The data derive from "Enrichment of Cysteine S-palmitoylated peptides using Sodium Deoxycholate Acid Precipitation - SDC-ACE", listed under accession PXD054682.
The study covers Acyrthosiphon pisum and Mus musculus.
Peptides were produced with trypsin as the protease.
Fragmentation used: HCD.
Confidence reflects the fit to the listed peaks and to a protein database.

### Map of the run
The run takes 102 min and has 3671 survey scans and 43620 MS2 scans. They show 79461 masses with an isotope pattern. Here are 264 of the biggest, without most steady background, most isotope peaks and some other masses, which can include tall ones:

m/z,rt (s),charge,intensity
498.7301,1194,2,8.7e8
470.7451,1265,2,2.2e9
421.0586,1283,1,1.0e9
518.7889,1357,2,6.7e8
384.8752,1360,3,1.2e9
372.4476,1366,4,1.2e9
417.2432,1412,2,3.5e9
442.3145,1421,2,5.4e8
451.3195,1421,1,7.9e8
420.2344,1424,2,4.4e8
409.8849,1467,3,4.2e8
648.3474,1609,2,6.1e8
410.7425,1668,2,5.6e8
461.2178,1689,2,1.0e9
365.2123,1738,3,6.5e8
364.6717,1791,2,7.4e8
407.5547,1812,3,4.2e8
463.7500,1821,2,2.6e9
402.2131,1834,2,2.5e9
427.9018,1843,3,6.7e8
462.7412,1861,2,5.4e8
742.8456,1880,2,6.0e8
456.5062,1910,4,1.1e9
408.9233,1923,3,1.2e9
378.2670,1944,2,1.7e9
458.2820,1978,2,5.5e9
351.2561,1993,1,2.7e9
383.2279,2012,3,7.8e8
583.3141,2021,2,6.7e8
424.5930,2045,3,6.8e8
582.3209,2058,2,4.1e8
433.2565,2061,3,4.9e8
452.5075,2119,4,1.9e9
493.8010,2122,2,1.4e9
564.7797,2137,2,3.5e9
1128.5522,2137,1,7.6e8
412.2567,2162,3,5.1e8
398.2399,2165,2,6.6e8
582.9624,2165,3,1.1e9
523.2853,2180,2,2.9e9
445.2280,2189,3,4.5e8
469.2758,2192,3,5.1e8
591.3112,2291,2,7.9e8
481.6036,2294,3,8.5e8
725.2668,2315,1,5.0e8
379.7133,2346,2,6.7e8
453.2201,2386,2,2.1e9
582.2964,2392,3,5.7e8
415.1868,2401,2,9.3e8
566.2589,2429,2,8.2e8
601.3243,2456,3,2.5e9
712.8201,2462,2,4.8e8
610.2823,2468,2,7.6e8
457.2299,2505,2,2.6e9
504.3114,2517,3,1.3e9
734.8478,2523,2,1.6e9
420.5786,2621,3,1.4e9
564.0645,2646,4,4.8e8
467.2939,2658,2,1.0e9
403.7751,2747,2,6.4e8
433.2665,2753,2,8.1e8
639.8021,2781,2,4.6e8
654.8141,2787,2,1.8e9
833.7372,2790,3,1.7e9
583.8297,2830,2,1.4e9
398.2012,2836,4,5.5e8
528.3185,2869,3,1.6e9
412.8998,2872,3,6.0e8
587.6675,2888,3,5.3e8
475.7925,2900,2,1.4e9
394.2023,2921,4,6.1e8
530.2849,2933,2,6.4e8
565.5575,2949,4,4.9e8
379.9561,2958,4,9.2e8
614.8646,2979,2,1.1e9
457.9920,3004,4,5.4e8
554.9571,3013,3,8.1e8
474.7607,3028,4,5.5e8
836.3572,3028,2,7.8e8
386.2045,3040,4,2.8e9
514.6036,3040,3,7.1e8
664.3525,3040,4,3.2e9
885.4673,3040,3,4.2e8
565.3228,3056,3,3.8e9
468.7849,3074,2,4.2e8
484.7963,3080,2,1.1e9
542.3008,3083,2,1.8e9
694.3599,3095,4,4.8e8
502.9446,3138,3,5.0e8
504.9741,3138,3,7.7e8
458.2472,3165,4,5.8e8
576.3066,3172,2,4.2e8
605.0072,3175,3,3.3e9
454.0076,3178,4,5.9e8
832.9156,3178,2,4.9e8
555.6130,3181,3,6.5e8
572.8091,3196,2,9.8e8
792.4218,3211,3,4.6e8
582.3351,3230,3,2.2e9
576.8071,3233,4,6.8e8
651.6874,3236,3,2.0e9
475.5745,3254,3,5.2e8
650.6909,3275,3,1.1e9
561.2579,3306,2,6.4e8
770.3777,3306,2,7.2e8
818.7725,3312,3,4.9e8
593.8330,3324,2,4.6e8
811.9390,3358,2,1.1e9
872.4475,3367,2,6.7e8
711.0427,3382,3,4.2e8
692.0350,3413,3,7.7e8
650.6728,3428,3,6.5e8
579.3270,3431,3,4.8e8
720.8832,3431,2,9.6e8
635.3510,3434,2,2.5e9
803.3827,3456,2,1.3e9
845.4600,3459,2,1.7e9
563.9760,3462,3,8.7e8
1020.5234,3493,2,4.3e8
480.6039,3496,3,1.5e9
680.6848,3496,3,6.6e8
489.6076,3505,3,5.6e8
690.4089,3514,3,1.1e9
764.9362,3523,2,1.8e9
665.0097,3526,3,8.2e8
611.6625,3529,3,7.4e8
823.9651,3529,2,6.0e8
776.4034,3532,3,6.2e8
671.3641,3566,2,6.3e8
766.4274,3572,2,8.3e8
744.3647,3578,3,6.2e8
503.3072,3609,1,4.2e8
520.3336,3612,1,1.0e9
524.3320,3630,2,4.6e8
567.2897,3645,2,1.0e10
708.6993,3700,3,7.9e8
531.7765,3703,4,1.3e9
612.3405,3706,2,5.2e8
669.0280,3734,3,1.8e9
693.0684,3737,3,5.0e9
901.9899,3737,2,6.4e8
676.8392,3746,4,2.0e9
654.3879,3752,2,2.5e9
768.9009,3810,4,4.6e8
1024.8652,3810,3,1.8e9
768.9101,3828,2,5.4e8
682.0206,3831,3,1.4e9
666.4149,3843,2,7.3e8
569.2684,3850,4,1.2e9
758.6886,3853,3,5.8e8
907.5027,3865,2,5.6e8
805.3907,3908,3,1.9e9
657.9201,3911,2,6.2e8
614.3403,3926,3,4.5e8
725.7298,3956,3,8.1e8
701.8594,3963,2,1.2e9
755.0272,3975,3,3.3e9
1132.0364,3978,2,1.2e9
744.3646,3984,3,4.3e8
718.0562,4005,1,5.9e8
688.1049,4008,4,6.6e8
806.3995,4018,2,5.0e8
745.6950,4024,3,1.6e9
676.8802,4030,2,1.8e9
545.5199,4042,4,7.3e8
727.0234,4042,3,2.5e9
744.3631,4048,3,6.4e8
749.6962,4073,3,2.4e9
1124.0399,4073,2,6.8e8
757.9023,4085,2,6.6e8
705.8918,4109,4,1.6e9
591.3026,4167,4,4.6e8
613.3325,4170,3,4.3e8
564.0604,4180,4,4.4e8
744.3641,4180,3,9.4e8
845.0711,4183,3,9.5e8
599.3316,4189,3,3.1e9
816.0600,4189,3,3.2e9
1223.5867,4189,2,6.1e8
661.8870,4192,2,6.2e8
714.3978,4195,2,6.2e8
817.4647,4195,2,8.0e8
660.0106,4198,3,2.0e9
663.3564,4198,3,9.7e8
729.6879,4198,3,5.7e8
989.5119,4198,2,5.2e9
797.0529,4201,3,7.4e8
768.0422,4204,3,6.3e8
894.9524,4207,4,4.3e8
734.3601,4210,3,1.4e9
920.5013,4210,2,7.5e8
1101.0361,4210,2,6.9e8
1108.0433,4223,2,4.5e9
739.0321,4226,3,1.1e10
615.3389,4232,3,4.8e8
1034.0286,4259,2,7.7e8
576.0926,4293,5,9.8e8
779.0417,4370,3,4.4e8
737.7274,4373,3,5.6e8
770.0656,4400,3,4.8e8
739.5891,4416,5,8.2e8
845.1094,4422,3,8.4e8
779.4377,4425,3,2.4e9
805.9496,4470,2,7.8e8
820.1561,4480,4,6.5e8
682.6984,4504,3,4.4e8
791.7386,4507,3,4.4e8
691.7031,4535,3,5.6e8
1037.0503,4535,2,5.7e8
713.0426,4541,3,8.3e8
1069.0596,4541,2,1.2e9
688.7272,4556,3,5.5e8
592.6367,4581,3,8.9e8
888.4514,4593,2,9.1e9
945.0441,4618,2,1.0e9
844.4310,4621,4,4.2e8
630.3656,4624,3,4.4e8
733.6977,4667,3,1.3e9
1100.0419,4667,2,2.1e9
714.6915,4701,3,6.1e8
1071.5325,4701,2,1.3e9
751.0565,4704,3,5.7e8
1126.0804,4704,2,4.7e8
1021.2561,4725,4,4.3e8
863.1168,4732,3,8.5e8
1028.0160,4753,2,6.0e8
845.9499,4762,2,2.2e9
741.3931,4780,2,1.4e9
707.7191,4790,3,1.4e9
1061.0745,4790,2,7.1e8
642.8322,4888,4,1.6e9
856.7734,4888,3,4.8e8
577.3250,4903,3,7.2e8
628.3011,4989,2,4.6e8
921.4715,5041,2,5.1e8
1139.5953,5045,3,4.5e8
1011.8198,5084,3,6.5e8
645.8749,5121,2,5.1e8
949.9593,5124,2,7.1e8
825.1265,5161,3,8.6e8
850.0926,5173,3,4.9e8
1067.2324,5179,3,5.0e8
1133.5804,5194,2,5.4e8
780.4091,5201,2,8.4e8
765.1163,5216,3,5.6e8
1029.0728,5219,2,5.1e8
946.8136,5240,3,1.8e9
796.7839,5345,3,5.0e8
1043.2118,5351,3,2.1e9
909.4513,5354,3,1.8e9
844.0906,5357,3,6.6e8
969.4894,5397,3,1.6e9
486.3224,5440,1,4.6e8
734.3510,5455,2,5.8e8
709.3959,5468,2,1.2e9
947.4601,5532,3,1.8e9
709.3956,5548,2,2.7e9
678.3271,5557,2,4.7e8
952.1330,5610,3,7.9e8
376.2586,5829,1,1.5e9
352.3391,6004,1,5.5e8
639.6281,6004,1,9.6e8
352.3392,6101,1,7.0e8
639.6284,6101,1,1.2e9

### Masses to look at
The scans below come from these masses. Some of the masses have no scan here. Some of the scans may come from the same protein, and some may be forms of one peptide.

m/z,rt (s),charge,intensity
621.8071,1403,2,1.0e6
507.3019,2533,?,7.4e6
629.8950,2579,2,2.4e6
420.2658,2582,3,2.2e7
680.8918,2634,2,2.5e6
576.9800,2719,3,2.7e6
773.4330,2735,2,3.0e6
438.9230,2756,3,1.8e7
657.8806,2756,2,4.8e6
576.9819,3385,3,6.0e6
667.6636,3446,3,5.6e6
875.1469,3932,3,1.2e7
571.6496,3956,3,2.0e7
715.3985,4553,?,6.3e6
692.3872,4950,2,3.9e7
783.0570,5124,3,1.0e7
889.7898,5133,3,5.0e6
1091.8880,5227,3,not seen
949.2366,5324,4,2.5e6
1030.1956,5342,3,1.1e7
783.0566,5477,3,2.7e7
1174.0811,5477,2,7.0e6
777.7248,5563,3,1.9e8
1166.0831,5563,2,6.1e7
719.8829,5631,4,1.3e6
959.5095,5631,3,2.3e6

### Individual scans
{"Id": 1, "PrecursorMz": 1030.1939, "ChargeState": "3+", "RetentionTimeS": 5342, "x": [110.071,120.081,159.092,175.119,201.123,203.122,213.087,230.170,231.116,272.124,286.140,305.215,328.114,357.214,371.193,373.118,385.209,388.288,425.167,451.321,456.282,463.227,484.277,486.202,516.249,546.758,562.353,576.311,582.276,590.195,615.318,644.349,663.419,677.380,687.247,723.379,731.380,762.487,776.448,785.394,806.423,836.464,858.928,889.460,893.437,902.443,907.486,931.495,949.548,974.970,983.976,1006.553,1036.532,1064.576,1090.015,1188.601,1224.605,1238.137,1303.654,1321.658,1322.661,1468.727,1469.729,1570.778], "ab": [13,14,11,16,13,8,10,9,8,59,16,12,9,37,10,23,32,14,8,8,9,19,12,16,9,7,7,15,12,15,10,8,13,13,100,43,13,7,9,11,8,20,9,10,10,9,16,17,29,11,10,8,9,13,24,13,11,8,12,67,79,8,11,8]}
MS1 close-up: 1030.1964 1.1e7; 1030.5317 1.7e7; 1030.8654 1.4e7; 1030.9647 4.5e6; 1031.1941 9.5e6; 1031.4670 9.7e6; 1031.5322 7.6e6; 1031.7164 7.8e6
Assignments: 175.119 -> y1 +R, 463.227 -> y4 +SSN, 576.311 -> y5 +L, 723.379 -> y6 +F, 836.464 -> y7 +I, 949.548 -> y8 +L, 1064.576 -> y9 +D, 1224.605 -> y10 +C[+57.0215], 1321.658 -> y11 +P, 1468.727 -> y12 +F, 785.394 -> y13 2+ +T, 272.124 -> b3 +VGD, 385.209 -> b4 +I, 484.277 -> b5 +V, 615.318 -> b6 +M, 1303.654 -> y11-H2O, 357.214 -> a4, 456.282 -> a5, 286.140 -> int GDI, 373.118 -> int PC[+57.0215]D, 486.202 -> int PC[+57.0215]DL, 663.419 -> int MVK[+304.2071], 677.380 -> int K[+304.2071]ED, 762.487 -> int VMVK[+304.2071], 776.448 -> int VK[+304.2071]ED, 806.423 -> int K[+304.2071]EDE, 120.081 -> imm(F), 305.215 -> tag ion, 1322.661 -> y11 isotope, 1469.729 -> y12 isotope
What it could be: {"VGDIVMVK[+304.2071]EDETFPC[+57.0215]DLIFLSSNR": "confident, 99%"}

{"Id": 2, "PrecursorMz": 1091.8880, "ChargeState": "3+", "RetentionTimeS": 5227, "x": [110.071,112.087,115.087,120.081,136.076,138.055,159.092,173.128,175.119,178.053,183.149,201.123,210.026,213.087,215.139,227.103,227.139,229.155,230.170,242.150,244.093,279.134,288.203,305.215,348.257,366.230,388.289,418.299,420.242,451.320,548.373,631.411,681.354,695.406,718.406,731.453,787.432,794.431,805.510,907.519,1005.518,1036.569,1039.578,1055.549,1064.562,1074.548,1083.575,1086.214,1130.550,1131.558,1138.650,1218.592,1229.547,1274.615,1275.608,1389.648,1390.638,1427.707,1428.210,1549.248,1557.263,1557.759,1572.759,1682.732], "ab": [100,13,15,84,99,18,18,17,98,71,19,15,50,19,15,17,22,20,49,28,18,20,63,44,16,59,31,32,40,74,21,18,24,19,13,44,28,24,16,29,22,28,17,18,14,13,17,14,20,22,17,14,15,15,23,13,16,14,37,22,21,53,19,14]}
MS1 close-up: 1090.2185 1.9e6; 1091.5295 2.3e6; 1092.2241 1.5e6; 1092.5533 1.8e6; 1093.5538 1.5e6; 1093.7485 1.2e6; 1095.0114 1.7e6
Assignments: 175.119 -> y1 +R, 731.453 -> y6, 366.230 -> y6 2+, 1427.707 -> y25 2+, 420.242 -> b1 +[+304.2071]-D, 681.354 -> b3 +FN, 794.431 -> b4 +L, 907.519 -> b5 +L, 1036.569 -> b6 +E, 1055.549 -> y9-NH3, 1086.214 -> parent-NH3 3+, 112.087 -> imm(R-NH3), 120.081 -> imm(F), 136.076 -> imm(Y), 305.215 -> tag ion, 1428.210 -> y25 2+ isotope
What it could be: {"[+304.2071]-DFNLLEQTETLGVGYGC[+57.0215]PEDSLISRR": "fairly confident, 90%"}

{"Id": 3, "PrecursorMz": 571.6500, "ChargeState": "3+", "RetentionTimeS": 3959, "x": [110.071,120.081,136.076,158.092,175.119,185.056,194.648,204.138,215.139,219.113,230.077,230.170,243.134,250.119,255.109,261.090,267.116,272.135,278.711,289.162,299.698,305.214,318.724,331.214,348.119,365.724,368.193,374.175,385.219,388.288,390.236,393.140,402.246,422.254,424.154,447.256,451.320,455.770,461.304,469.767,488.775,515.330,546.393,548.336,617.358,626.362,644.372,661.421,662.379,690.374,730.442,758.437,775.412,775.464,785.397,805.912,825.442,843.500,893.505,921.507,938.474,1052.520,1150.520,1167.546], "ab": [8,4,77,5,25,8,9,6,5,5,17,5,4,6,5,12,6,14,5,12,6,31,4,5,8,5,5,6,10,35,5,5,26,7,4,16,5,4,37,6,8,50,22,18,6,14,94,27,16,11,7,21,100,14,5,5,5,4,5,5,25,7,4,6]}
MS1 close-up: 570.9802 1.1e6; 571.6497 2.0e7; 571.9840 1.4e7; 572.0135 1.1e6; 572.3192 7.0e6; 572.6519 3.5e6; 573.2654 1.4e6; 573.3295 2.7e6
Assignments: 175.119 -> y1 +R, 289.162 -> y2 +N, 402.246 -> y3 +L, 515.330 -> y4 +I, 644.372 -> y5 +E, 775.412 -> y6 +M, 938.474 -> y7 +Y, 1052.520 -> y8 +N, 1167.546 -> y9 +D, 546.393 -> b2 +LK[+304.2071], 661.421 -> b3 +D, 331.214 -> b3 2+, 775.464 -> b4 +N, 469.767 -> b5 2+ +Y, 158.092 -> y1-NH3, 272.135 -> y2-NH3, 385.219 -> y3-NH3, 626.362 -> y5-H2O, 1150.520 -> y9-NH3, 758.437 -> b4-NH3, 921.507 -> b5-NH3, 215.139 -> int EI-CO, 230.077 -> int DN, 243.134 -> int EI, 261.090 -> int ME, 374.175 -> int MEI, 393.140 -> int DNY, 424.154 -> int YME, 548.336 -> int K[+304.2071]D, 662.379 -> int K[+304.2071]DN, 825.442 -> int K[+304.2071]DNY, 136.076 -> imm(Y), 305.214 -> tag ion
What it could be: {"LK[+304.2071]DNYMEILNR": "confident, 99%"}

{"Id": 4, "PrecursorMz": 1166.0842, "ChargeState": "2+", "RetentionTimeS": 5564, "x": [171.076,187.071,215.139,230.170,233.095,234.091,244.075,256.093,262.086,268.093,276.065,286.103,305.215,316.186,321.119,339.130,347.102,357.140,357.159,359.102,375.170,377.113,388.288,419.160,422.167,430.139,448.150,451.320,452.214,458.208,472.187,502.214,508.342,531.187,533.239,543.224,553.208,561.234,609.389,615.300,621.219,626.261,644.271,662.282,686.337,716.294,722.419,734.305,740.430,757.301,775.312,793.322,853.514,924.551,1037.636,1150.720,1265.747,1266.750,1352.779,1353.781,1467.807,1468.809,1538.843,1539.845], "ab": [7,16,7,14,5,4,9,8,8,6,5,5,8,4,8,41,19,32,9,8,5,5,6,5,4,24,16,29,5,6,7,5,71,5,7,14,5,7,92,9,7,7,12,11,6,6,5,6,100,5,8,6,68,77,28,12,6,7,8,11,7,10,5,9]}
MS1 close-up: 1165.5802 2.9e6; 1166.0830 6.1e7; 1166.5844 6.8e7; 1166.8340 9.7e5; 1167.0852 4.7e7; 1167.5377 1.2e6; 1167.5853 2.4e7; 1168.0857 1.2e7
Assignments: 451.320 -> y1 +K[+304.2071], 508.342 -> y2 +G, 609.389 -> y3 +T, 740.430 -> y4 +M, 853.514 -> y5 +L, 924.551 -> y6 +A, 1037.636 -> y7 +L, 1150.720 -> y8 +L, 1265.747 -> y9 +D, 1352.779 -> y10 +S, 1467.807 -> y11 +D, 1538.843 -> y12 +A, 187.071 -> b2 +AD, 347.102 -> b3 +C[+57.0215], 448.150 -> b4 +T, 561.234 -> b5 +I, 662.282 -> b6 +T, 793.322 -> b7 +M, 722.419 -> y4-H2O, 430.139 -> b4-H2O, 543.224 -> b5-H2O, 644.271 -> b6-H2O, 775.312 -> b7-H2O, 533.239 -> a5, 215.139 -> int TI, 233.095 -> int TM, 234.091 -> int C[+57.0215]T-CO, 244.075 -> int C[+57.0215]T-H2O, 262.086 -> int C[+57.0215]T, 276.065 -> int DC[+57.0215], 316.186 -> int TIT, 357.159 -> int C[+57.0215]TI-H2O, 359.102 -> int DC[+57.0215]T-H2O, 375.170 -> int C[+57.0215]TI, 377.113 -> int DC[+57.0215]T, 419.160 -> int TMAD, 305.215 -> tag ion, 1266.750 -> y9 isotope, 1353.781 -> y10 isotope, 1468.809 -> y11 isotope, 1539.845 -> y12 isotope
What it could be: {"ADC[+57.0215]TITMADSDLLALMTGK[+304.2071]": "confident, 99%"}

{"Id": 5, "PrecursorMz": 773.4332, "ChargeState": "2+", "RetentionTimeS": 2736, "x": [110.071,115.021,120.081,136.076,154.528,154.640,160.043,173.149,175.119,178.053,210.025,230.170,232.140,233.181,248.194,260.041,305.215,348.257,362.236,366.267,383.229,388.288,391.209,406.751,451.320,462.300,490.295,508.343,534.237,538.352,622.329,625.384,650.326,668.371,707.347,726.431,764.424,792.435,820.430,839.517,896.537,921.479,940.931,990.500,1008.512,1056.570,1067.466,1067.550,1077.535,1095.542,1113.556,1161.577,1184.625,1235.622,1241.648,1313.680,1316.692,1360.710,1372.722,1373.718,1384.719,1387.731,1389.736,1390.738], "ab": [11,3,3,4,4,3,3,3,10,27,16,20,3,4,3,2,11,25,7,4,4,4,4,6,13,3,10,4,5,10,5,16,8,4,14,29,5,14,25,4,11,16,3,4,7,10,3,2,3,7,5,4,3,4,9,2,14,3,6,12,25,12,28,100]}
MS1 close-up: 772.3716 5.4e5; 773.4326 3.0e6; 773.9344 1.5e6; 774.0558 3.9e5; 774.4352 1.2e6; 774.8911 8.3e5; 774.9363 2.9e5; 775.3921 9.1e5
Assignments: 451.320 -> y1 +K[+304.2071], 538.352 -> y2 +S, 625.384 -> y3 +S, 726.431 -> y4 +T, 839.517 -> y5 +I, 896.537 -> y6 +G, 1056.570 -> y7 +C[+57.0215], 1184.625 -> y8 +Q, 362.236 -> b1 +[+304.2071]-G, 490.295 -> b2 +Q, 650.326 -> b3 +C[+57.0215], 707.347 -> b4 +G, 820.430 -> b5 +I, 921.479 -> b6 +T, 1008.512 -> b7 +S, 1095.542 -> b8 +S, 990.500 -> b7-H2O, 1077.535 -> b8-H2O, 462.300 -> a2, 622.329 -> a3, 792.435 -> a5, 1067.550 -> a8, 764.424 -> parent-H2O 2+, 305.215 -> tag ion
What it could be: {"[+304.2071]-GQC[+57.0215]GITSSK[+304.2071]": "confident, 99%"}

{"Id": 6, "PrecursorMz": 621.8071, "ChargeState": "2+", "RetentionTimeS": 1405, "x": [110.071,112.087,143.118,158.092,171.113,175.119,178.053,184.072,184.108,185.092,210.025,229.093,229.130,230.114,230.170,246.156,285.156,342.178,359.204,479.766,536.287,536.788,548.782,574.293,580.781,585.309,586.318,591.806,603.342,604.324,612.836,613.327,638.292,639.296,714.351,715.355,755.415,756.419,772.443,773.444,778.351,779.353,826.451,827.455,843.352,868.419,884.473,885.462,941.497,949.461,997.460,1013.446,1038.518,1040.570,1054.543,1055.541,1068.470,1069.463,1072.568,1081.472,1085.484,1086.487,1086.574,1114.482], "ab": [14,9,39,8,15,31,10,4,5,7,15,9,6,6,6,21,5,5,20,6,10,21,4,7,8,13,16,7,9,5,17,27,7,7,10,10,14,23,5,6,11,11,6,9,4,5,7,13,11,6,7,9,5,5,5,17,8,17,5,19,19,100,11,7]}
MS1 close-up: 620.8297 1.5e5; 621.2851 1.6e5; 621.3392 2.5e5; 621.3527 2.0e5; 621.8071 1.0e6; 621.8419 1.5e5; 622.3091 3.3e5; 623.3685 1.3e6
Assignments: 175.119 -> y1 +R, 246.156 -> y2 +A, 868.419 -> b6, 997.460 -> b7 +E, 158.092 -> y1-NH3, 229.130 -> y2-NH3, 112.087 -> imm(R-NH3)
What it could be: {"[+304.2071]-GATC[+57.0215]SSEAR": "fairly confident, 90%"}

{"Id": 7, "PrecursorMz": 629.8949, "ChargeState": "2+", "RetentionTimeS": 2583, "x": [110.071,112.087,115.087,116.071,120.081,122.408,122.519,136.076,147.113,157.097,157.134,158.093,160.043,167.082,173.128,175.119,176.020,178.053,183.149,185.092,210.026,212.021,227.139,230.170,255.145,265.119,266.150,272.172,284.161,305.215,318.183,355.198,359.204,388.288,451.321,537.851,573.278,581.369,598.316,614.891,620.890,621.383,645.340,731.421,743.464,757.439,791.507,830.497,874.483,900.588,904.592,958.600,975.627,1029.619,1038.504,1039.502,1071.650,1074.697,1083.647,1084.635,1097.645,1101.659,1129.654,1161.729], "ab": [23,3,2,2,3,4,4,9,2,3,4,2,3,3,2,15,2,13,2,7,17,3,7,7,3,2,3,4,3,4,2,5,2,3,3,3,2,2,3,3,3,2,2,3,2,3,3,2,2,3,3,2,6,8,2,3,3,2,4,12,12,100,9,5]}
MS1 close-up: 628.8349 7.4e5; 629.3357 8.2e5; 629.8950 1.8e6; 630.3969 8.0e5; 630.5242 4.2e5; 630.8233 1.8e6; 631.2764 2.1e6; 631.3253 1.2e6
Assignments: 175.119 -> y1 +R, 272.172 -> y2 +P, 359.204 -> y3 +S, 791.507 -> y4 +K[+304.2071], 904.592 -> y5 +L, 975.627 -> y6 +A, 1074.697 -> y7 +V, 537.851 -> y7 2+, 1161.729 -> y8 +S, 581.369 -> y8 2+, 185.092 -> b2 +PS, 284.161 -> b3 +V, 355.198 -> b4 +A, 900.588 -> b6 +LK[+304.2071], 158.093 -> y1-NH3, 255.145 -> y2-NH3, 958.600 -> y6-NH3, 167.082 -> b2-H2O, 266.150 -> b3-H2O, 157.097 -> a2, 620.890 -> parent-H2O 2+, 621.383 -> parent-NH3 2+, 112.087 -> imm(R-NH3), 305.215 -> tag ion
What it could be: {"PSVALK[+304.2071]SPR": "confident, 99%"}

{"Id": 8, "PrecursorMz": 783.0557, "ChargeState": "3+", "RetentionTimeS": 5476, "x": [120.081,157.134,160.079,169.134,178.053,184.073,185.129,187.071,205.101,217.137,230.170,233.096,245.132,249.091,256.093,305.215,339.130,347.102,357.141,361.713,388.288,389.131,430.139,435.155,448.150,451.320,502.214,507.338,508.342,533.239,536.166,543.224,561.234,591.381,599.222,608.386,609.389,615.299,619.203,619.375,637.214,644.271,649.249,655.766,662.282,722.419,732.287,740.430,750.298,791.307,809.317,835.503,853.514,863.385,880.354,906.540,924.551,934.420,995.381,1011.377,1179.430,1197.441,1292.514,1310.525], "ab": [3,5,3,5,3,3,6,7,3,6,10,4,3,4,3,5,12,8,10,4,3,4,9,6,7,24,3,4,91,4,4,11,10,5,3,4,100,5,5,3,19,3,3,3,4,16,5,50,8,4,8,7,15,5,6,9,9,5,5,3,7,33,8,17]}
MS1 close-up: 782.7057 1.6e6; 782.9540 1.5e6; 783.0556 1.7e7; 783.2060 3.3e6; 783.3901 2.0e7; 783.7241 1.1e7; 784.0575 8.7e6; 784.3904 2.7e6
Compared with scan 4, the neutral mass is about 15.99 Da heavier. Recurring here: scan 4's b5, b6, y1, y2, y3, y4, y5 and y6. Shifted by that mass: that scan's b7 to 809.317.
Assignments: 451.320 -> y1 +K[+304.2071], 508.342 -> y2 +G, 609.389 -> y3 +T, 740.430 -> y4 +M, 853.514 -> y5 +L, 924.551 -> y6 +A, 187.071 -> b2 +AD, 347.102 -> b3 +C[+57.0215], 448.150 -> b4 +T, 561.234 -> b5 +I, 662.282 -> b6 +T, 809.317 -> b7 +M[+15.9949], 880.354 -> b8 +A, 995.381 -> b9 +D, 1197.441 -> b11 +SD, 1310.525 -> b12 +L, 591.381 -> y3-H2O, 722.419 -> y4-H2O, 361.713 -> y4-H2O 2+, 835.503 -> y5-H2O, 906.540 -> y6-H2O, 430.139 -> b4-H2O, 543.224 -> b5-H2O, 644.271 -> b6-H2O, 791.307 -> b7-H2O, 1179.430 -> b11-H2O, 1292.514 -> b12-H2O, 533.239 -> a5, 157.134 -> int LA-CO, 185.129 -> int LA, 205.101 -> int MT-CO, 217.137 -> int LM-CO, 233.096 -> int MT, 245.132 -> int LM, 249.091 -> int TM[+15.9949], 389.131 -> int ADSD, 435.155 -> int TM[+15.9949]AD, 305.215 -> tag ion
What it could be: {"ADC[+57.0215]TITM[+15.9949]ADSDLLALMTGK[+304.2071]": "confident, 99%"}

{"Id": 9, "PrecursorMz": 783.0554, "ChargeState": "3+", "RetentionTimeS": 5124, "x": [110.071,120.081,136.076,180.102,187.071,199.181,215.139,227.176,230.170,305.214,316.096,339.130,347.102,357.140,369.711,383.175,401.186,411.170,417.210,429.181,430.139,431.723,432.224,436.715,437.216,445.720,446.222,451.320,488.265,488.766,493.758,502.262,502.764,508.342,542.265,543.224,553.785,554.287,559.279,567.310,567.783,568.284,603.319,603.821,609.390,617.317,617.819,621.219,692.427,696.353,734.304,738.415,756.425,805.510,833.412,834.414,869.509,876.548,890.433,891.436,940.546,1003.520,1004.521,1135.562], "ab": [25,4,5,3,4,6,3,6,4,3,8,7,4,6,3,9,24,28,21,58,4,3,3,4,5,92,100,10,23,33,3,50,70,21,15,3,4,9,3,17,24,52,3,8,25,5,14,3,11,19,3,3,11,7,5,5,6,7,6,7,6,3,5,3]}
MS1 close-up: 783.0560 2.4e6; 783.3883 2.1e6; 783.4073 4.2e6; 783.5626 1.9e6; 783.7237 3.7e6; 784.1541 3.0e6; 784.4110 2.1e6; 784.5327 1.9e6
The same precursor as scan 8, but 6 min earlier. A modification may sit on another residue here, which would move the fragments between the two sites. Shared peaks include scan 8's b2, b3, y1, y2 and y3.
Assignments: 451.320 -> y1 +K[+304.2071], 508.342 -> y2 +G, 609.390 -> y3 +T, 756.425 -> y4 +M[+15.9949], 869.509 -> y5 +L, 940.546 -> y6 +A, 187.071 -> b2 +AD, 347.102 -> b3 +C[+57.0215], 692.427 -> y4-CH4SO, 738.415 -> y4-H2O, 369.711 -> y4-H2O 2+, 805.510 -> y5-CH4SO, 876.548 -> y6-CH4SO, 430.139 -> b4-H2O, 543.224 -> b5-H2O, 305.214 -> tag ion
What it could be: {"ADC[+57.0215]TITMADSDLLALM[+15.9949]TGK[+304.2071]": "fairly confident, 90%"}

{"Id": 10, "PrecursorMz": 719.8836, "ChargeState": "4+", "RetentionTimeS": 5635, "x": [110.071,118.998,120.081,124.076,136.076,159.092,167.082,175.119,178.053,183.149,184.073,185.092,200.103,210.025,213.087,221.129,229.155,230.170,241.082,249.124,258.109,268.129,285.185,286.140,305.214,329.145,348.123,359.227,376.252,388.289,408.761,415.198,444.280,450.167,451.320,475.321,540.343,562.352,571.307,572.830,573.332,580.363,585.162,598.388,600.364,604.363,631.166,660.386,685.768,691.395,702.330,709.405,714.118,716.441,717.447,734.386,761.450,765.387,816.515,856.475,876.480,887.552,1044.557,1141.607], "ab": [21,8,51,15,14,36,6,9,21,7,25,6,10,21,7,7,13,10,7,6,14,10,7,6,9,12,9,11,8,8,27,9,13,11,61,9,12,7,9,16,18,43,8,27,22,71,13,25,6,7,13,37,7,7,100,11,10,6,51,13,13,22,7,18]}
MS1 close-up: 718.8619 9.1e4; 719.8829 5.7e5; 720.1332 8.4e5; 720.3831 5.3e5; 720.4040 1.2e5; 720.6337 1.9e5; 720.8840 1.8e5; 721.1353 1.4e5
Assignments: 451.320 -> y1 +K[+304.2071], 580.363 -> y2 +E, 709.405 -> y3 +E, 856.475 -> y4 +F, 1044.557 -> y6 +ST, 1141.607 -> y7 +P, 571.307 -> y7 2+, 376.252 -> b1 +[+304.2071]-A, 475.321 -> b2 +V, 604.363 -> b3 +E, 717.447 -> b4 +I, 816.515 -> b5 +V, 887.552 -> b6 +A, 562.352 -> y2-H2O, 691.395 -> y3-H2O, 167.082 -> int PS-H2O, 185.092 -> int PS, 200.103 -> int AQ, 221.129 -> int TF-CO, 249.124 -> int TF, 258.109 -> int QE, 268.129 -> int PST-H2O, 286.140 -> int PST, 329.145 -> int AQE, 348.123 -> int MTD, 120.081 -> imm(F), 305.214 -> tag ion
What it could be: {"[+304.2071]-AVEIVAQEMMTDLPSTFEEK[+304.2071]": "fairly confident, 90%"}

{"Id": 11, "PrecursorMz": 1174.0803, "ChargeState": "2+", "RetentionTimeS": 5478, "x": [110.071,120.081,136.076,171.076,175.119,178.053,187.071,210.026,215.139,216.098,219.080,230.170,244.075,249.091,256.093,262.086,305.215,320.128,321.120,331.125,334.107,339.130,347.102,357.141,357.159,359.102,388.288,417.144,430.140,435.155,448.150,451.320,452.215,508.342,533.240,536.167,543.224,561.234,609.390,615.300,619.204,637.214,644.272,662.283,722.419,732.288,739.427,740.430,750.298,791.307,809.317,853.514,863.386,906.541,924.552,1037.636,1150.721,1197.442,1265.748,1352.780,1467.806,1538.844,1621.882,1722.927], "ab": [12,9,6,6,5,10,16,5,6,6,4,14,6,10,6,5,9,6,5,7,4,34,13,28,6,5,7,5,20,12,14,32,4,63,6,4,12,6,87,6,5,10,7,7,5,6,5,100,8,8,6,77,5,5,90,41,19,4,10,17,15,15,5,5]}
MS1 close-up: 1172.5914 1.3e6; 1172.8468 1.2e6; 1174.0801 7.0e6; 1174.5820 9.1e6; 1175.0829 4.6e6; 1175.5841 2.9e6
The same neutral mass as scan 8, at another charge and at about the same time. Shared peaks include scan 8's b7, b11, y1, y2, y3, y4, y5 and y6.
Assignments: 451.320 -> y1 +K[+304.2071], 508.342 -> y2 +G, 609.390 -> y3 +T, 740.430 -> y4 +M, 853.514 -> y5 +L, 924.552 -> y6 +A, 1037.636 -> y7 +L, 1150.721 -> y8 +L, 1265.748 -> y9 +D, 1352.780 -> y10 +S, 1467.806 -> y11 +D, 1538.844 -> y12 +A, 187.071 -> b2 +AD, 347.102 -> b3 +C[+57.0215], 448.150 -> b4 +T, 561.234 -> b5 +I, 662.283 -> b6 +T, 809.317 -> b7 +M[+15.9949], 1197.442 -> b11, 722.419 -> y4-H2O, 906.541 -> y6-H2O, 1621.882 -> y13-CH4SO, 1722.927 -> y14-CH4SO, 430.140 -> b4-H2O, 543.224 -> b5-H2O, 644.272 -> b6-H2O, 791.307 -> b7-H2O, 533.240 -> a5, 215.139 -> int TI, 219.080 -> int M[+15.9949]A, 244.075 -> int C[+57.0215]T-H2O, 249.091 -> int TM[+15.9949], 262.086 -> int C[+57.0215]T, 320.128 -> int TM[+15.9949]A, 334.107 -> int M[+15.9949]AD, 435.155 -> int TM[+15.9949]AD, 305.215 -> tag ion
What it could be: {"ADC[+57.0215]TITM[+15.9949]ADSDLLALMTGK[+304.2071]": "confident, 99%"}

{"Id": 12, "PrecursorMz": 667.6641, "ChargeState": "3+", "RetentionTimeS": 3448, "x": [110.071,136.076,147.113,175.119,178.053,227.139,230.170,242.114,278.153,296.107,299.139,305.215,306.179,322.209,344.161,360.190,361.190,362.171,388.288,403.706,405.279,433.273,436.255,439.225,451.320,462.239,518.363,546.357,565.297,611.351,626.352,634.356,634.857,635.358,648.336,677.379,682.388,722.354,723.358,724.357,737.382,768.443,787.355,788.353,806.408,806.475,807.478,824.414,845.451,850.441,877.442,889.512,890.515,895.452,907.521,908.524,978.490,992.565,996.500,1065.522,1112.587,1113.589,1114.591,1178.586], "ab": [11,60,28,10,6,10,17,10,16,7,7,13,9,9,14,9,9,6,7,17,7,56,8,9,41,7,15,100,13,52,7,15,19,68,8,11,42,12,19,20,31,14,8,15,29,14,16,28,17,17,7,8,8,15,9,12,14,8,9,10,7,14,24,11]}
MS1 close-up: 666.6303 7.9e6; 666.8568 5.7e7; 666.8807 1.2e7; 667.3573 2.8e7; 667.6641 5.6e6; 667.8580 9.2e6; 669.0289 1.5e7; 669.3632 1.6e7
Assignments: 451.320 -> y1 +K[+304.2071], 611.351 -> y2 +C[+57.0215], 306.179 -> y2 2+, 682.388 -> y3 +A, 845.451 -> y4 +Y, 436.255 -> b1 +[+304.2071]-M, 565.297 -> b2 +E, 737.382 -> b4 +TA, 824.414 -> b5 +S, 895.452 -> b6 +A, 996.500 -> b7 +T, 648.336 -> b3-H2O, 806.408 -> b5-H2O, 877.442 -> b6-H2O, 978.490 -> b7-H2O, 136.076 -> imm(Y), 305.215 -> tag ion
What it could be: {"[+304.2071]-METASATC[+57.0215]YAC[+57.0215]K[+304.2071]": "confident, 99%"}

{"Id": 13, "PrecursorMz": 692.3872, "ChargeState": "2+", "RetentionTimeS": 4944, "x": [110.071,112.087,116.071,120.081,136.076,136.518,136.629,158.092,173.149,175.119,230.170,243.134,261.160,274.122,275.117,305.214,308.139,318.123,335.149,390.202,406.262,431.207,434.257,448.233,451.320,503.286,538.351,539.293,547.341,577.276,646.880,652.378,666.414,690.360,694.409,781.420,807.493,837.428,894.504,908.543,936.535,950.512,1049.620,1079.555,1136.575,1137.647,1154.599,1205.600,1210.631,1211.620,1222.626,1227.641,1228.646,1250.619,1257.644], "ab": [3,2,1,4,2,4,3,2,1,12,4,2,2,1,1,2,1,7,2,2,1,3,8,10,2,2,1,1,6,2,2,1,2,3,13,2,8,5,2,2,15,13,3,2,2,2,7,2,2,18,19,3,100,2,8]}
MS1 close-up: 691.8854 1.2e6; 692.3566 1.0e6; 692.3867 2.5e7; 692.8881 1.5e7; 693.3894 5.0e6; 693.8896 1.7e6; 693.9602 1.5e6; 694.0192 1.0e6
Assignments: 175.119 -> y1 +R, 335.149 -> y2 +C[+57.0215], 448.233 -> y3 +I, 577.276 -> y4 +E, 690.360 -> y5 +L, 837.428 -> y6 +F, 950.512 -> y7 +L, 434.257 -> b1 +[+304.2071]-E, 547.341 -> b2 +L, 694.409 -> b3 +F, 807.493 -> b4 +L, 936.535 -> b5 +E, 1049.620 -> b6 +I, 158.092 -> y1-NH3, 318.123 -> y2-NH3, 431.207 -> y3-NH3, 406.262 -> a1, 666.414 -> a3, 908.543 -> a5, 390.202 -> int FLE, 503.286 -> int LFLE, 112.087 -> imm(R-NH3), 120.081 -> imm(F), 305.214 -> tag ion
What it could be: {"[+304.2071]-ELFLEIC[+57.0215]R": "confident, 99%"}

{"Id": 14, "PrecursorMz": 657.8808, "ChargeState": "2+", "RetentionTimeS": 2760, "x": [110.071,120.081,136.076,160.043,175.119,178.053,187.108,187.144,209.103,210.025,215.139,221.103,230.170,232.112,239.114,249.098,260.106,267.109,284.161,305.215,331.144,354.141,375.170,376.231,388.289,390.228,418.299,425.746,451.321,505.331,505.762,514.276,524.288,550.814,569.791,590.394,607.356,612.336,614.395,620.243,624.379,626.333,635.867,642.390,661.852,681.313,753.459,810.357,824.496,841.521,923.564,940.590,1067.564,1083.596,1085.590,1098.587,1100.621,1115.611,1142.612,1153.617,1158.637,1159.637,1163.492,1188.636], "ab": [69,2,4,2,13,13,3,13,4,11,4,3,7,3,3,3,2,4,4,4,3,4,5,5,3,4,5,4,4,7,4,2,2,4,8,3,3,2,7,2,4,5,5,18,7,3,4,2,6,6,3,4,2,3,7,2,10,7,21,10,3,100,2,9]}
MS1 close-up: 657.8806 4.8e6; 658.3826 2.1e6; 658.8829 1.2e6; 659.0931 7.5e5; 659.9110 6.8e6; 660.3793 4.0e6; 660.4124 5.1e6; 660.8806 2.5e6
Assignments: 175.119 -> y1 +R, 841.521 -> y4 +AYK[+304.2071], 940.590 -> y5 +V, 1100.621 -> y6 +C[+57.0215], 550.814 -> y6 2+, 607.356 -> y7 2+ +L, 215.139 -> b2 +TL, 375.170 -> b3 +C[+57.0215], 590.394 -> y2-NH3, 753.459 -> y3-NH3, 824.496 -> y4-NH3, 923.564 -> y5-NH3, 1083.596 -> y6-NH3, 187.144 -> a2, 136.076 -> imm(Y), 305.215 -> tag ion
What it could be: {"TLC[+57.0215]VAYK[+304.2071]R": "confident, 99%"}

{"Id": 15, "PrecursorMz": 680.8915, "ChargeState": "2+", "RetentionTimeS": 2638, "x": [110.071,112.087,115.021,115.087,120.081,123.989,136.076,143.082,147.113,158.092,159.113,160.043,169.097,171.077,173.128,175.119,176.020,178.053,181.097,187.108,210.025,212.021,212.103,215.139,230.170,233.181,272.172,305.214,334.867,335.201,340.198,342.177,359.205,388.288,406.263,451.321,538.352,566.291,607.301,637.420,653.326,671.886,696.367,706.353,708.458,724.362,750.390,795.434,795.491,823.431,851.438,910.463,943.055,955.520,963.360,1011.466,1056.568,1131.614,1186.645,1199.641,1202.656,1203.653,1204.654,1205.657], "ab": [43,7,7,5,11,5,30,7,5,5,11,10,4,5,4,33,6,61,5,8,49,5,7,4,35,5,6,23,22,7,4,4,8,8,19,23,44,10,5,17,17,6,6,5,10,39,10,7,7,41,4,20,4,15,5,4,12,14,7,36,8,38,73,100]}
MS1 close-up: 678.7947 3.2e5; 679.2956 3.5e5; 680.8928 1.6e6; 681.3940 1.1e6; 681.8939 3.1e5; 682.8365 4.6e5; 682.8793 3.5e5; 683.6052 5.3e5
Assignments: 451.321 -> y1 +K[+304.2071], 538.352 -> y2 +S, 637.420 -> y3 +V, 708.458 -> y4 +A, 795.491 -> y5 +S, 955.520 -> y6 +C[+57.0215], 406.263 -> b1 +[+304.2071]-T, 566.291 -> b2 +C[+57.0215], 653.326 -> b3 +S, 724.362 -> b4 +A, 823.431 -> b5 +V, 910.463 -> b6 +S, 706.353 -> b4-H2O, 696.367 -> a4, 795.434 -> a5, 671.886 -> parent-H2O 2+, 305.214 -> tag ion
What it could be: {"[+304.2071]-TC[+57.0215]SAVSK[+304.2071]": "confident, 99%"}

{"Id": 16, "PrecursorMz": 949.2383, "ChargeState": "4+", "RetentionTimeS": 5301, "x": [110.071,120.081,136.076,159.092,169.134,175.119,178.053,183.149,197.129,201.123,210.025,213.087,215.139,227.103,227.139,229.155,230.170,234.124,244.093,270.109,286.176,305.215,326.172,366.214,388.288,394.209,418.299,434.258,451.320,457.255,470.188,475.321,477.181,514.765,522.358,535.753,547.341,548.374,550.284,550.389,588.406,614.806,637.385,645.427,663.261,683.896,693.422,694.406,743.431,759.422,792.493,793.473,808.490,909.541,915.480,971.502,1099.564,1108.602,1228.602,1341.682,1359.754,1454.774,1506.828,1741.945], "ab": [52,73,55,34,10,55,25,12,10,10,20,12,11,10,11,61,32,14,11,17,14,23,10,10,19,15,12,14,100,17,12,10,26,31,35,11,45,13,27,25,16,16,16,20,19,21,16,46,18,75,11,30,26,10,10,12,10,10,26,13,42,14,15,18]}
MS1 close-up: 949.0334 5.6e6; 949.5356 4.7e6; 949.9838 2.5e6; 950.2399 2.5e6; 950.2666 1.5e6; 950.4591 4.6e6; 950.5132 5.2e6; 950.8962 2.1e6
Assignments: 451.320 -> y1 +K[+304.2071], 522.358 -> y2 +A, 693.422 -> y4 +GN, 792.493 -> y5 +V, 434.258 -> b1 +[+304.2071]-E, 547.341 -> b2 +I, 759.422 -> b4 +PD, 971.502 -> b6 +PD, 1099.564 -> b8 +GA, 1228.602 -> b9 +E, 1341.682 -> b10 +L, 1454.774 -> b11 +L, 244.093 -> int DGA, 270.109 -> int PDG, 326.172 -> int IPD, 470.188 -> int PDGAE, 120.081 -> imm(F), 305.215 -> tag ion
What it could be: {"[+304.2071]-EIPDPDGAELLC[+57.0215]C[+57.0215]TFQPVNNNLTVVGNAK[+304.2071]": "fairly confident, 90%"}

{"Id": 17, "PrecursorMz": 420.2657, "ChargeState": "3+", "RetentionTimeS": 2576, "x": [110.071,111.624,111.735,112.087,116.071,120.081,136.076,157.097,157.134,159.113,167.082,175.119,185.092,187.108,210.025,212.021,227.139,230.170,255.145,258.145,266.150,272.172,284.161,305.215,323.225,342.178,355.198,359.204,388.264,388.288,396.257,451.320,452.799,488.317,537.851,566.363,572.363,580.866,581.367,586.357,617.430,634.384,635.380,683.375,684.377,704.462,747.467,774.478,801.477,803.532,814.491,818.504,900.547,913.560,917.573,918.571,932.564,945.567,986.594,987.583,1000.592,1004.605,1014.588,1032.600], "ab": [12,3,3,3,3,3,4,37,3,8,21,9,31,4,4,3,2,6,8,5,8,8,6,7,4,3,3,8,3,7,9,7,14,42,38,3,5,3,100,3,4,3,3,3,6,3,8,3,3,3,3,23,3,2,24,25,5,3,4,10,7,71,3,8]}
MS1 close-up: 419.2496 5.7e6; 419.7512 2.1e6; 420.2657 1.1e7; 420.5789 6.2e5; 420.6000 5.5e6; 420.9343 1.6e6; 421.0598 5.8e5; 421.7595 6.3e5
The same neutral mass as scan 7, in a different charge state and at about the same time. Recurring here: that scan's b2, b3, b4, y1, y2, y3, y7 2+ and y8 2+.
Assignments: 175.119 -> y1 +R, 272.172 -> y2 +P, 359.204 -> y3 +S, 396.257 -> y4 2+ +K[+304.2071], 452.799 -> y5 2+ +L, 488.317 -> y6 2+ +A, 537.851 -> y7 2+ +V, 581.367 -> y8 2+ +S, 185.092 -> b2 +PS, 284.161 -> b3 +V, 355.198 -> b4 +A, 255.145 -> y2-NH3, 342.178 -> y3-NH3, 774.478 -> y4-NH3, 572.363 -> y8-H2O 2+, 167.082 -> b2-H2O, 266.150 -> b3-H2O, 157.097 -> a2, 159.113 -> int SV-CO, 187.108 -> int SV, 258.145 -> int SVA, 617.430 -> int ALK[+304.2071], 704.462 -> int ALK[+304.2071]S, 112.087 -> imm(R-NH3), 305.215 -> tag ion
What it could be: {"PSVALK[+304.2071]SPR": "confident, 99%"}

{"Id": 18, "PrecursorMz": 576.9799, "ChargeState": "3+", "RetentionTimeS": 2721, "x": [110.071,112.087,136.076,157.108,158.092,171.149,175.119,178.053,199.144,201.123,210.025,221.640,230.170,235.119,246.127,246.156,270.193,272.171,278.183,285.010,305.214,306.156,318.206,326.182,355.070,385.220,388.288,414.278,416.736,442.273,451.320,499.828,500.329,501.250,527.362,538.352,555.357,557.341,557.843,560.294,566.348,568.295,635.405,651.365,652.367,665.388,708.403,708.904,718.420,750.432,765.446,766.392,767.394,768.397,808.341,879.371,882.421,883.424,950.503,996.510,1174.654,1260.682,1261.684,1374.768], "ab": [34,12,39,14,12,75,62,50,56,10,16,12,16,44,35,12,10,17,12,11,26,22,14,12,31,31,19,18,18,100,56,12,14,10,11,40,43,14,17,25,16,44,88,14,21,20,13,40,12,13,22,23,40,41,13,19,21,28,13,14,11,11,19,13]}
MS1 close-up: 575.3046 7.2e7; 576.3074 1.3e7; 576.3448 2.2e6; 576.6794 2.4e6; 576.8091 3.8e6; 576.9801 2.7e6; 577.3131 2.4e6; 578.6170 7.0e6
Assignments: 451.320 -> y1 +K[+304.2071], 538.352 -> y2 +S, 635.405 -> y3 +P, 318.206 -> y3 2+, 750.432 -> y4 +D, 442.273 -> b1 +[+304.2071]-H, 221.640 -> b1 2+, 555.357 -> b2 +I, 278.183 -> b2 2+, 718.420 -> b3 +Y, 416.736 -> b4 2+ +N, 414.278 -> a1, 527.362 -> a2, 110.071 -> imm(H), 136.076 -> imm(Y), 305.214 -> tag ion
What it could be: {"[+304.2071]-HIYNM[+15.9949]DPSK[+304.2071]": "confident, 99%"}

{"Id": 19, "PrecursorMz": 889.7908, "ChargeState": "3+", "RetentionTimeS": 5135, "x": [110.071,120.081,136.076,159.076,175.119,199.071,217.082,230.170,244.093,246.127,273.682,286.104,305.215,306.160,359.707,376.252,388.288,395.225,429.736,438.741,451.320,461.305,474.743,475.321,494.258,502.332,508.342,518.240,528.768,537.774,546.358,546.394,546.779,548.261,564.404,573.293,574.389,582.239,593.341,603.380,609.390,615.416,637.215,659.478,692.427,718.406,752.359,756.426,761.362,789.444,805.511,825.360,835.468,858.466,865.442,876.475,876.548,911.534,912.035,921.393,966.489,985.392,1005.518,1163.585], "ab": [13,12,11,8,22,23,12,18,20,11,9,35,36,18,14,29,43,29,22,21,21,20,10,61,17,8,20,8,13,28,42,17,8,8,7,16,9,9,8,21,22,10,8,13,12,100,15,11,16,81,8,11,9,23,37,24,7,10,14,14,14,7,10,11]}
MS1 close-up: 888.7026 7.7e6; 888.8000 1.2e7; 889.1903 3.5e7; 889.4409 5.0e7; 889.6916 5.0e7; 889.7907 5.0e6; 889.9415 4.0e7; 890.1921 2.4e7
Relative to scan 11, this peptide measures about 320.20 Da heavier. Shared peaks include scan 11's y1, y2 and y3.
Assignments: 451.320 -> y1 +K[+304.2071], 508.342 -> y2 +G, 609.390 -> y3 +T, 756.426 -> y4 +M[+15.9949], 376.252 -> b1 +[+304.2071]-A, 752.359 -> b4 +DC[+57.0215]T, 865.442 -> b5 +I, 966.489 -> b6 +T, 692.427 -> y4-CH4SO, 805.511 -> y5-CH4SO, 876.548 -> y6-CH4SO, 305.215 -> tag ion
What it could be: {"[+304.2071]-ADC[+57.0215]TITM[+15.9949]ADSDLLALM[+15.9949]TGK[+304.2071]": "fairly confident, 90%"}

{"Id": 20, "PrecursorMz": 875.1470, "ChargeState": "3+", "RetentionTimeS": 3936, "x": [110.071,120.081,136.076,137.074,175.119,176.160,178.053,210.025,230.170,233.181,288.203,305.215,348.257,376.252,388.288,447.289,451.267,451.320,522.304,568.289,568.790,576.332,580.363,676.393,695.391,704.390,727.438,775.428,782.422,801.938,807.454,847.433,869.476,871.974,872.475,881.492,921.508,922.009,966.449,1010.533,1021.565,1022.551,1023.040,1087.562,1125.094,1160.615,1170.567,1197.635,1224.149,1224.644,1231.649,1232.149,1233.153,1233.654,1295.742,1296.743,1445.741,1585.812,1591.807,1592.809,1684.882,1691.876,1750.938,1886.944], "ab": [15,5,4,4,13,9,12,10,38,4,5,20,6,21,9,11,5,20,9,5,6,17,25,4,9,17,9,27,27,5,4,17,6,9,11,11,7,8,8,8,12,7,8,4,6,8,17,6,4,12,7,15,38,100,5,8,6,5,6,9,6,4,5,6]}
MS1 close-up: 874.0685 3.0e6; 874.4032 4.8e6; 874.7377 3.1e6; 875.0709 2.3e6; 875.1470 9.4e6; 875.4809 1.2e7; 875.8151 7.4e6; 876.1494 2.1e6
Assignments: 451.320 -> y1 +K[+304.2071], 580.363 -> y2 +E, 695.391 -> y3 +D, 782.422 -> y4 +S, 881.492 -> y5 +V, 1010.533 -> y6 +E, 1170.567 -> y7 +C[+57.0215], 801.938 -> y8 2+ +K[+304.2071], 376.252 -> b1 +[+304.2071]-A, 447.289 -> b2 +A, 576.332 -> b3 +E, 704.390 -> b4 +Q, 775.428 -> b5 +A, 1021.565 -> b7 +VF, 727.438 -> b8 2+ +K[+304.2071], 807.454 -> b9 2+ +C[+57.0215], 871.974 -> b10 2+ +E, 921.508 -> b11 2+ +V, 348.257 -> a1, 676.393 -> a4, 869.476 -> parent-NH3 3+, 120.081 -> imm(F), 305.215 -> tag ion, 872.475 -> b10 2+ isotope, 922.009 -> b11 2+ isotope
What it could be: {"[+304.2071]-AAEQAVFK[+304.2071]C[+57.0215]EVSDEK[+304.2071]": "confident, 99%"}

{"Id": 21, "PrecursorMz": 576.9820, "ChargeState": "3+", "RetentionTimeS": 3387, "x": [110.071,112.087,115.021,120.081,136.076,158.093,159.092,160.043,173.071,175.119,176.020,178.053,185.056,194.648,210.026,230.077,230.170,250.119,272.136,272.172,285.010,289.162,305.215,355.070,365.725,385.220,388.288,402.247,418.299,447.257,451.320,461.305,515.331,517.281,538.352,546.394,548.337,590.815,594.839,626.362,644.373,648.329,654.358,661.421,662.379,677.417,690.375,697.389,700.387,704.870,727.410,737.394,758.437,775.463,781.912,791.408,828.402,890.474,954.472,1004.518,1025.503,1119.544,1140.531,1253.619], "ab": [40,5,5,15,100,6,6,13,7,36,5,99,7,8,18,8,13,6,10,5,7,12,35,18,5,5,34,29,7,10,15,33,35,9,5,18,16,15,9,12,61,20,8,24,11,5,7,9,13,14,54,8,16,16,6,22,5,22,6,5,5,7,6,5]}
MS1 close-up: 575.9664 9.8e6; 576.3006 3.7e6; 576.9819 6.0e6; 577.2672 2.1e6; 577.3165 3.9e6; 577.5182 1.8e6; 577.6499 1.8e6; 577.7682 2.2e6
Relative to scan 3, this peptide measures about 16.00 Da heavier. Recurring here: scan 3's b2, b3, b4, y1, y2, y3, y4 and y5. Moved by the same mass: that scan's y6 to 791.408, y7 to 954.472.
Assignments: 175.119 -> y1 +R, 289.162 -> y2 +N, 402.247 -> y3 +L, 515.331 -> y4 +I, 644.373 -> y5 +E, 791.408 -> y6 +M[+15.9949], 954.472 -> y7 +Y, 546.394 -> b2 +LK[+304.2071], 661.421 -> b3 +D, 775.463 -> b4 +N, 158.093 -> y1-NH3, 272.136 -> y2-NH3, 385.220 -> y3-NH3, 626.362 -> y5-H2O, 727.410 -> y6-CH4SO, 890.474 -> y7-CH4SO, 1004.518 -> y8-CH4SO, 1119.544 -> y9-CH4SO, 758.437 -> b4-NH3, 662.379 -> int K[+304.2071]DN, 112.087 -> imm(R-NH3), 136.076 -> imm(Y), 305.215 -> tag ion
What it could be: {"LK[+304.2071]DNYM[+15.9949]EILNR": "confident, 99%"}

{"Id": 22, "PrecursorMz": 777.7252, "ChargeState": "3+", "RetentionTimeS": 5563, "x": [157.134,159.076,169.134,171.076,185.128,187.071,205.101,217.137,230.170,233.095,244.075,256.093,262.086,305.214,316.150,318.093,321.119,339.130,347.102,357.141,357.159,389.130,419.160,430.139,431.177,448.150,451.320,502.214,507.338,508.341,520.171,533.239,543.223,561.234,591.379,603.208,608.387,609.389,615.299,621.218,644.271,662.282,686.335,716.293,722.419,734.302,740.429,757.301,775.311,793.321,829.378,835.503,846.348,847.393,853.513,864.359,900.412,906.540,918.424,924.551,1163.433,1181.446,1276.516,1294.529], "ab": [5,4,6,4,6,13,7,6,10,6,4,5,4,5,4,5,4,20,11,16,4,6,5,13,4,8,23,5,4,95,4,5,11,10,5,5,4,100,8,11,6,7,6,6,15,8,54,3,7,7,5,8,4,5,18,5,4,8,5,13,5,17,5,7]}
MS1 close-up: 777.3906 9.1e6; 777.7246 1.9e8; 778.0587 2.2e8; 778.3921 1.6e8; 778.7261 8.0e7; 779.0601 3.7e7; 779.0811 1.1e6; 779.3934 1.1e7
The same neutral mass as scan 4, at another charge and at about the same time. Shared peaks include scan 4's b6, b7, y1, y2, y3, y4, y5 and y6.
Assignments: 451.320 -> y1 +K[+304.2071], 508.341 -> y2 +G, 609.389 -> y3 +T, 740.429 -> y4 +M, 853.513 -> y5 +L, 924.551 -> y6 +A, 187.071 -> b2 +AD, 347.102 -> b3 +C[+57.0215], 448.150 -> b4 +T, 561.234 -> b5 +I, 662.282 -> b6 +T, 793.321 -> b7 +M, 864.359 -> b8 +A, 1181.446 -> b11 +DSD, 1294.529 -> b12 +L, 591.379 -> y3-H2O, 722.419 -> y4-H2O, 835.503 -> y5-H2O, 906.540 -> y6-H2O, 430.139 -> b4-H2O, 543.223 -> b5-H2O, 644.271 -> b6-H2O, 775.311 -> b7-H2O, 846.348 -> b8-H2O, 1163.433 -> b11-H2O, 1276.516 -> b12-H2O, 159.076 -> a2, 533.239 -> a5, 157.134 -> int LA-CO, 185.128 -> int LA, 205.101 -> int TM-CO, 233.095 -> int TM, 244.075 -> int C[+57.0215]T-H2O, 262.086 -> int C[+57.0215]T, 316.150 -> int SDL, 318.093 -> int DSD, 389.130 -> int ADSD, 419.160 -> int TMAD, 431.177 -> int DSDL, 305.214 -> tag ion
What it could be: {"ADC[+57.0215]TITMADSDLLALMTGK[+304.2071]": "confident, 99%"}

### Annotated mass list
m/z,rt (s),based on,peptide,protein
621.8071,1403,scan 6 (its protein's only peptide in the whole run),[+304.2071]-GATC[+57.0215]SSEAR,Gprin3 (rests on one peptide)
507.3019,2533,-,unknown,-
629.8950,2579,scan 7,PSVALK[+304.2071]SPR,Scp2
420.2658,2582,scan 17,PSVALK[+304.2071]SPR,Scp2
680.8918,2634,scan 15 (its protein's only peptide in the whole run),[+304.2071]-TC[+57.0215]SAVSK[+304.2071],Tbc1d7 (rests on one peptide)
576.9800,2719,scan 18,[+304.2071]-HIYNM[+15.9949]DPSK[+304.2071],Lama4
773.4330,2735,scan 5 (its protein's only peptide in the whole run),[+304.2071]-GQC[+57.0215]GITSSK[+304.2071],Tspan3 (rests on one peptide)
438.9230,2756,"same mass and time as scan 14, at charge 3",TLC[+57.0215]VAYK[+304.2071]R,Atp11a
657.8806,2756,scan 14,TLC[+57.0215]VAYK[+304.2071]R,Atp11a
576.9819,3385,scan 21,LK[+304.2071]DNYM[+15.9949]EILNR,Atp11a
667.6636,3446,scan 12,[+304.2071]-METASATC[+57.0215]YAC[+57.0215]K[+304.2071],Atp11a
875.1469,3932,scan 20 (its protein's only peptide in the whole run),[+304.2071]-AAEQAVFK[+304.2071]C[+57.0215]EVSDEK[+304.2071],Mybpc2 (rests on one peptide)
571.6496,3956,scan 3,LK[+304.2071]DNYMEILNR,Atp11a
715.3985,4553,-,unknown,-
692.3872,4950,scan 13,[+304.2071]-ELFLEIC[+57.0215]R,Atp11a
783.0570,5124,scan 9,ADC[+57.0215]TITMADSDLLALM[+15.9949]TGK[+304.2071],Scp2
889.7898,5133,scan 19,[+304.2071]-ADC[+57.0215]TITM[+15.9949]ADSDLLALM[+15.9949]TGK[+304.2071],Scp2
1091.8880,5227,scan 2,[+304.2071]-DFNLLEQTETLGVGYGC[+57.0215]PEDSLISRR,Lama4
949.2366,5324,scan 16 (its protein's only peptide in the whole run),[+304.2071]-EIPDPDGAELLC[+57.0215]C[+57.0215]TFQPVNNNLTVVGNAK[+304.2071],Wdr13 (rests on one peptide)
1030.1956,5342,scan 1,VGDIVMVK[+304.2071]EDETFPC[+57.0215]DLIFLSSNR,Atp11a
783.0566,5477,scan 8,ADC[+57.0215]TITM[+15.9949]ADSDLLALMTGK[+304.2071],Scp2
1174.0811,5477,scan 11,ADC[+57.0215]TITM[+15.9949]ADSDLLALMTGK[+304.2071],Scp2
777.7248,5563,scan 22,ADC[+57.0215]TITMADSDLLALMTGK[+304.2071],Scp2
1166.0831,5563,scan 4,ADC[+57.0215]TITMADSDLLALMTGK[+304.2071],Scp2
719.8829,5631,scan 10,[+304.2071]-AVEIVAQEMMTDLPSTFEEK[+304.2071],Scp2
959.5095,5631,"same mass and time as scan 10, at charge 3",[+304.2071]-AVEIVAQEMMTDLPSTFEEK[+304.2071],Scp2

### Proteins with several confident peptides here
- Scans 1, 3, 12, 13, 14 and 21: 5 peptides of Phospholipid-transporting ATPase IH (Atp11a, P98197). These scans cover residues 148-171, 530-540, 610-617, 693-704 and 785-792 of its 1187 residues.
- Scans 2 and 18: 2 peptides of Laminin subunit alpha-4 (Lama4, P97927). These scans cover residues 1018-1026 and 1206-1231 of its 1816 residues.
- Scans 4, 7, 8, 9, 10, 11, 17, 19 and 22: 3 peptides of Sterol carrier protein 2 (Scp2, P32020). These scans cover residues 2-10, 251-270 and 493-511 of its 547 residues.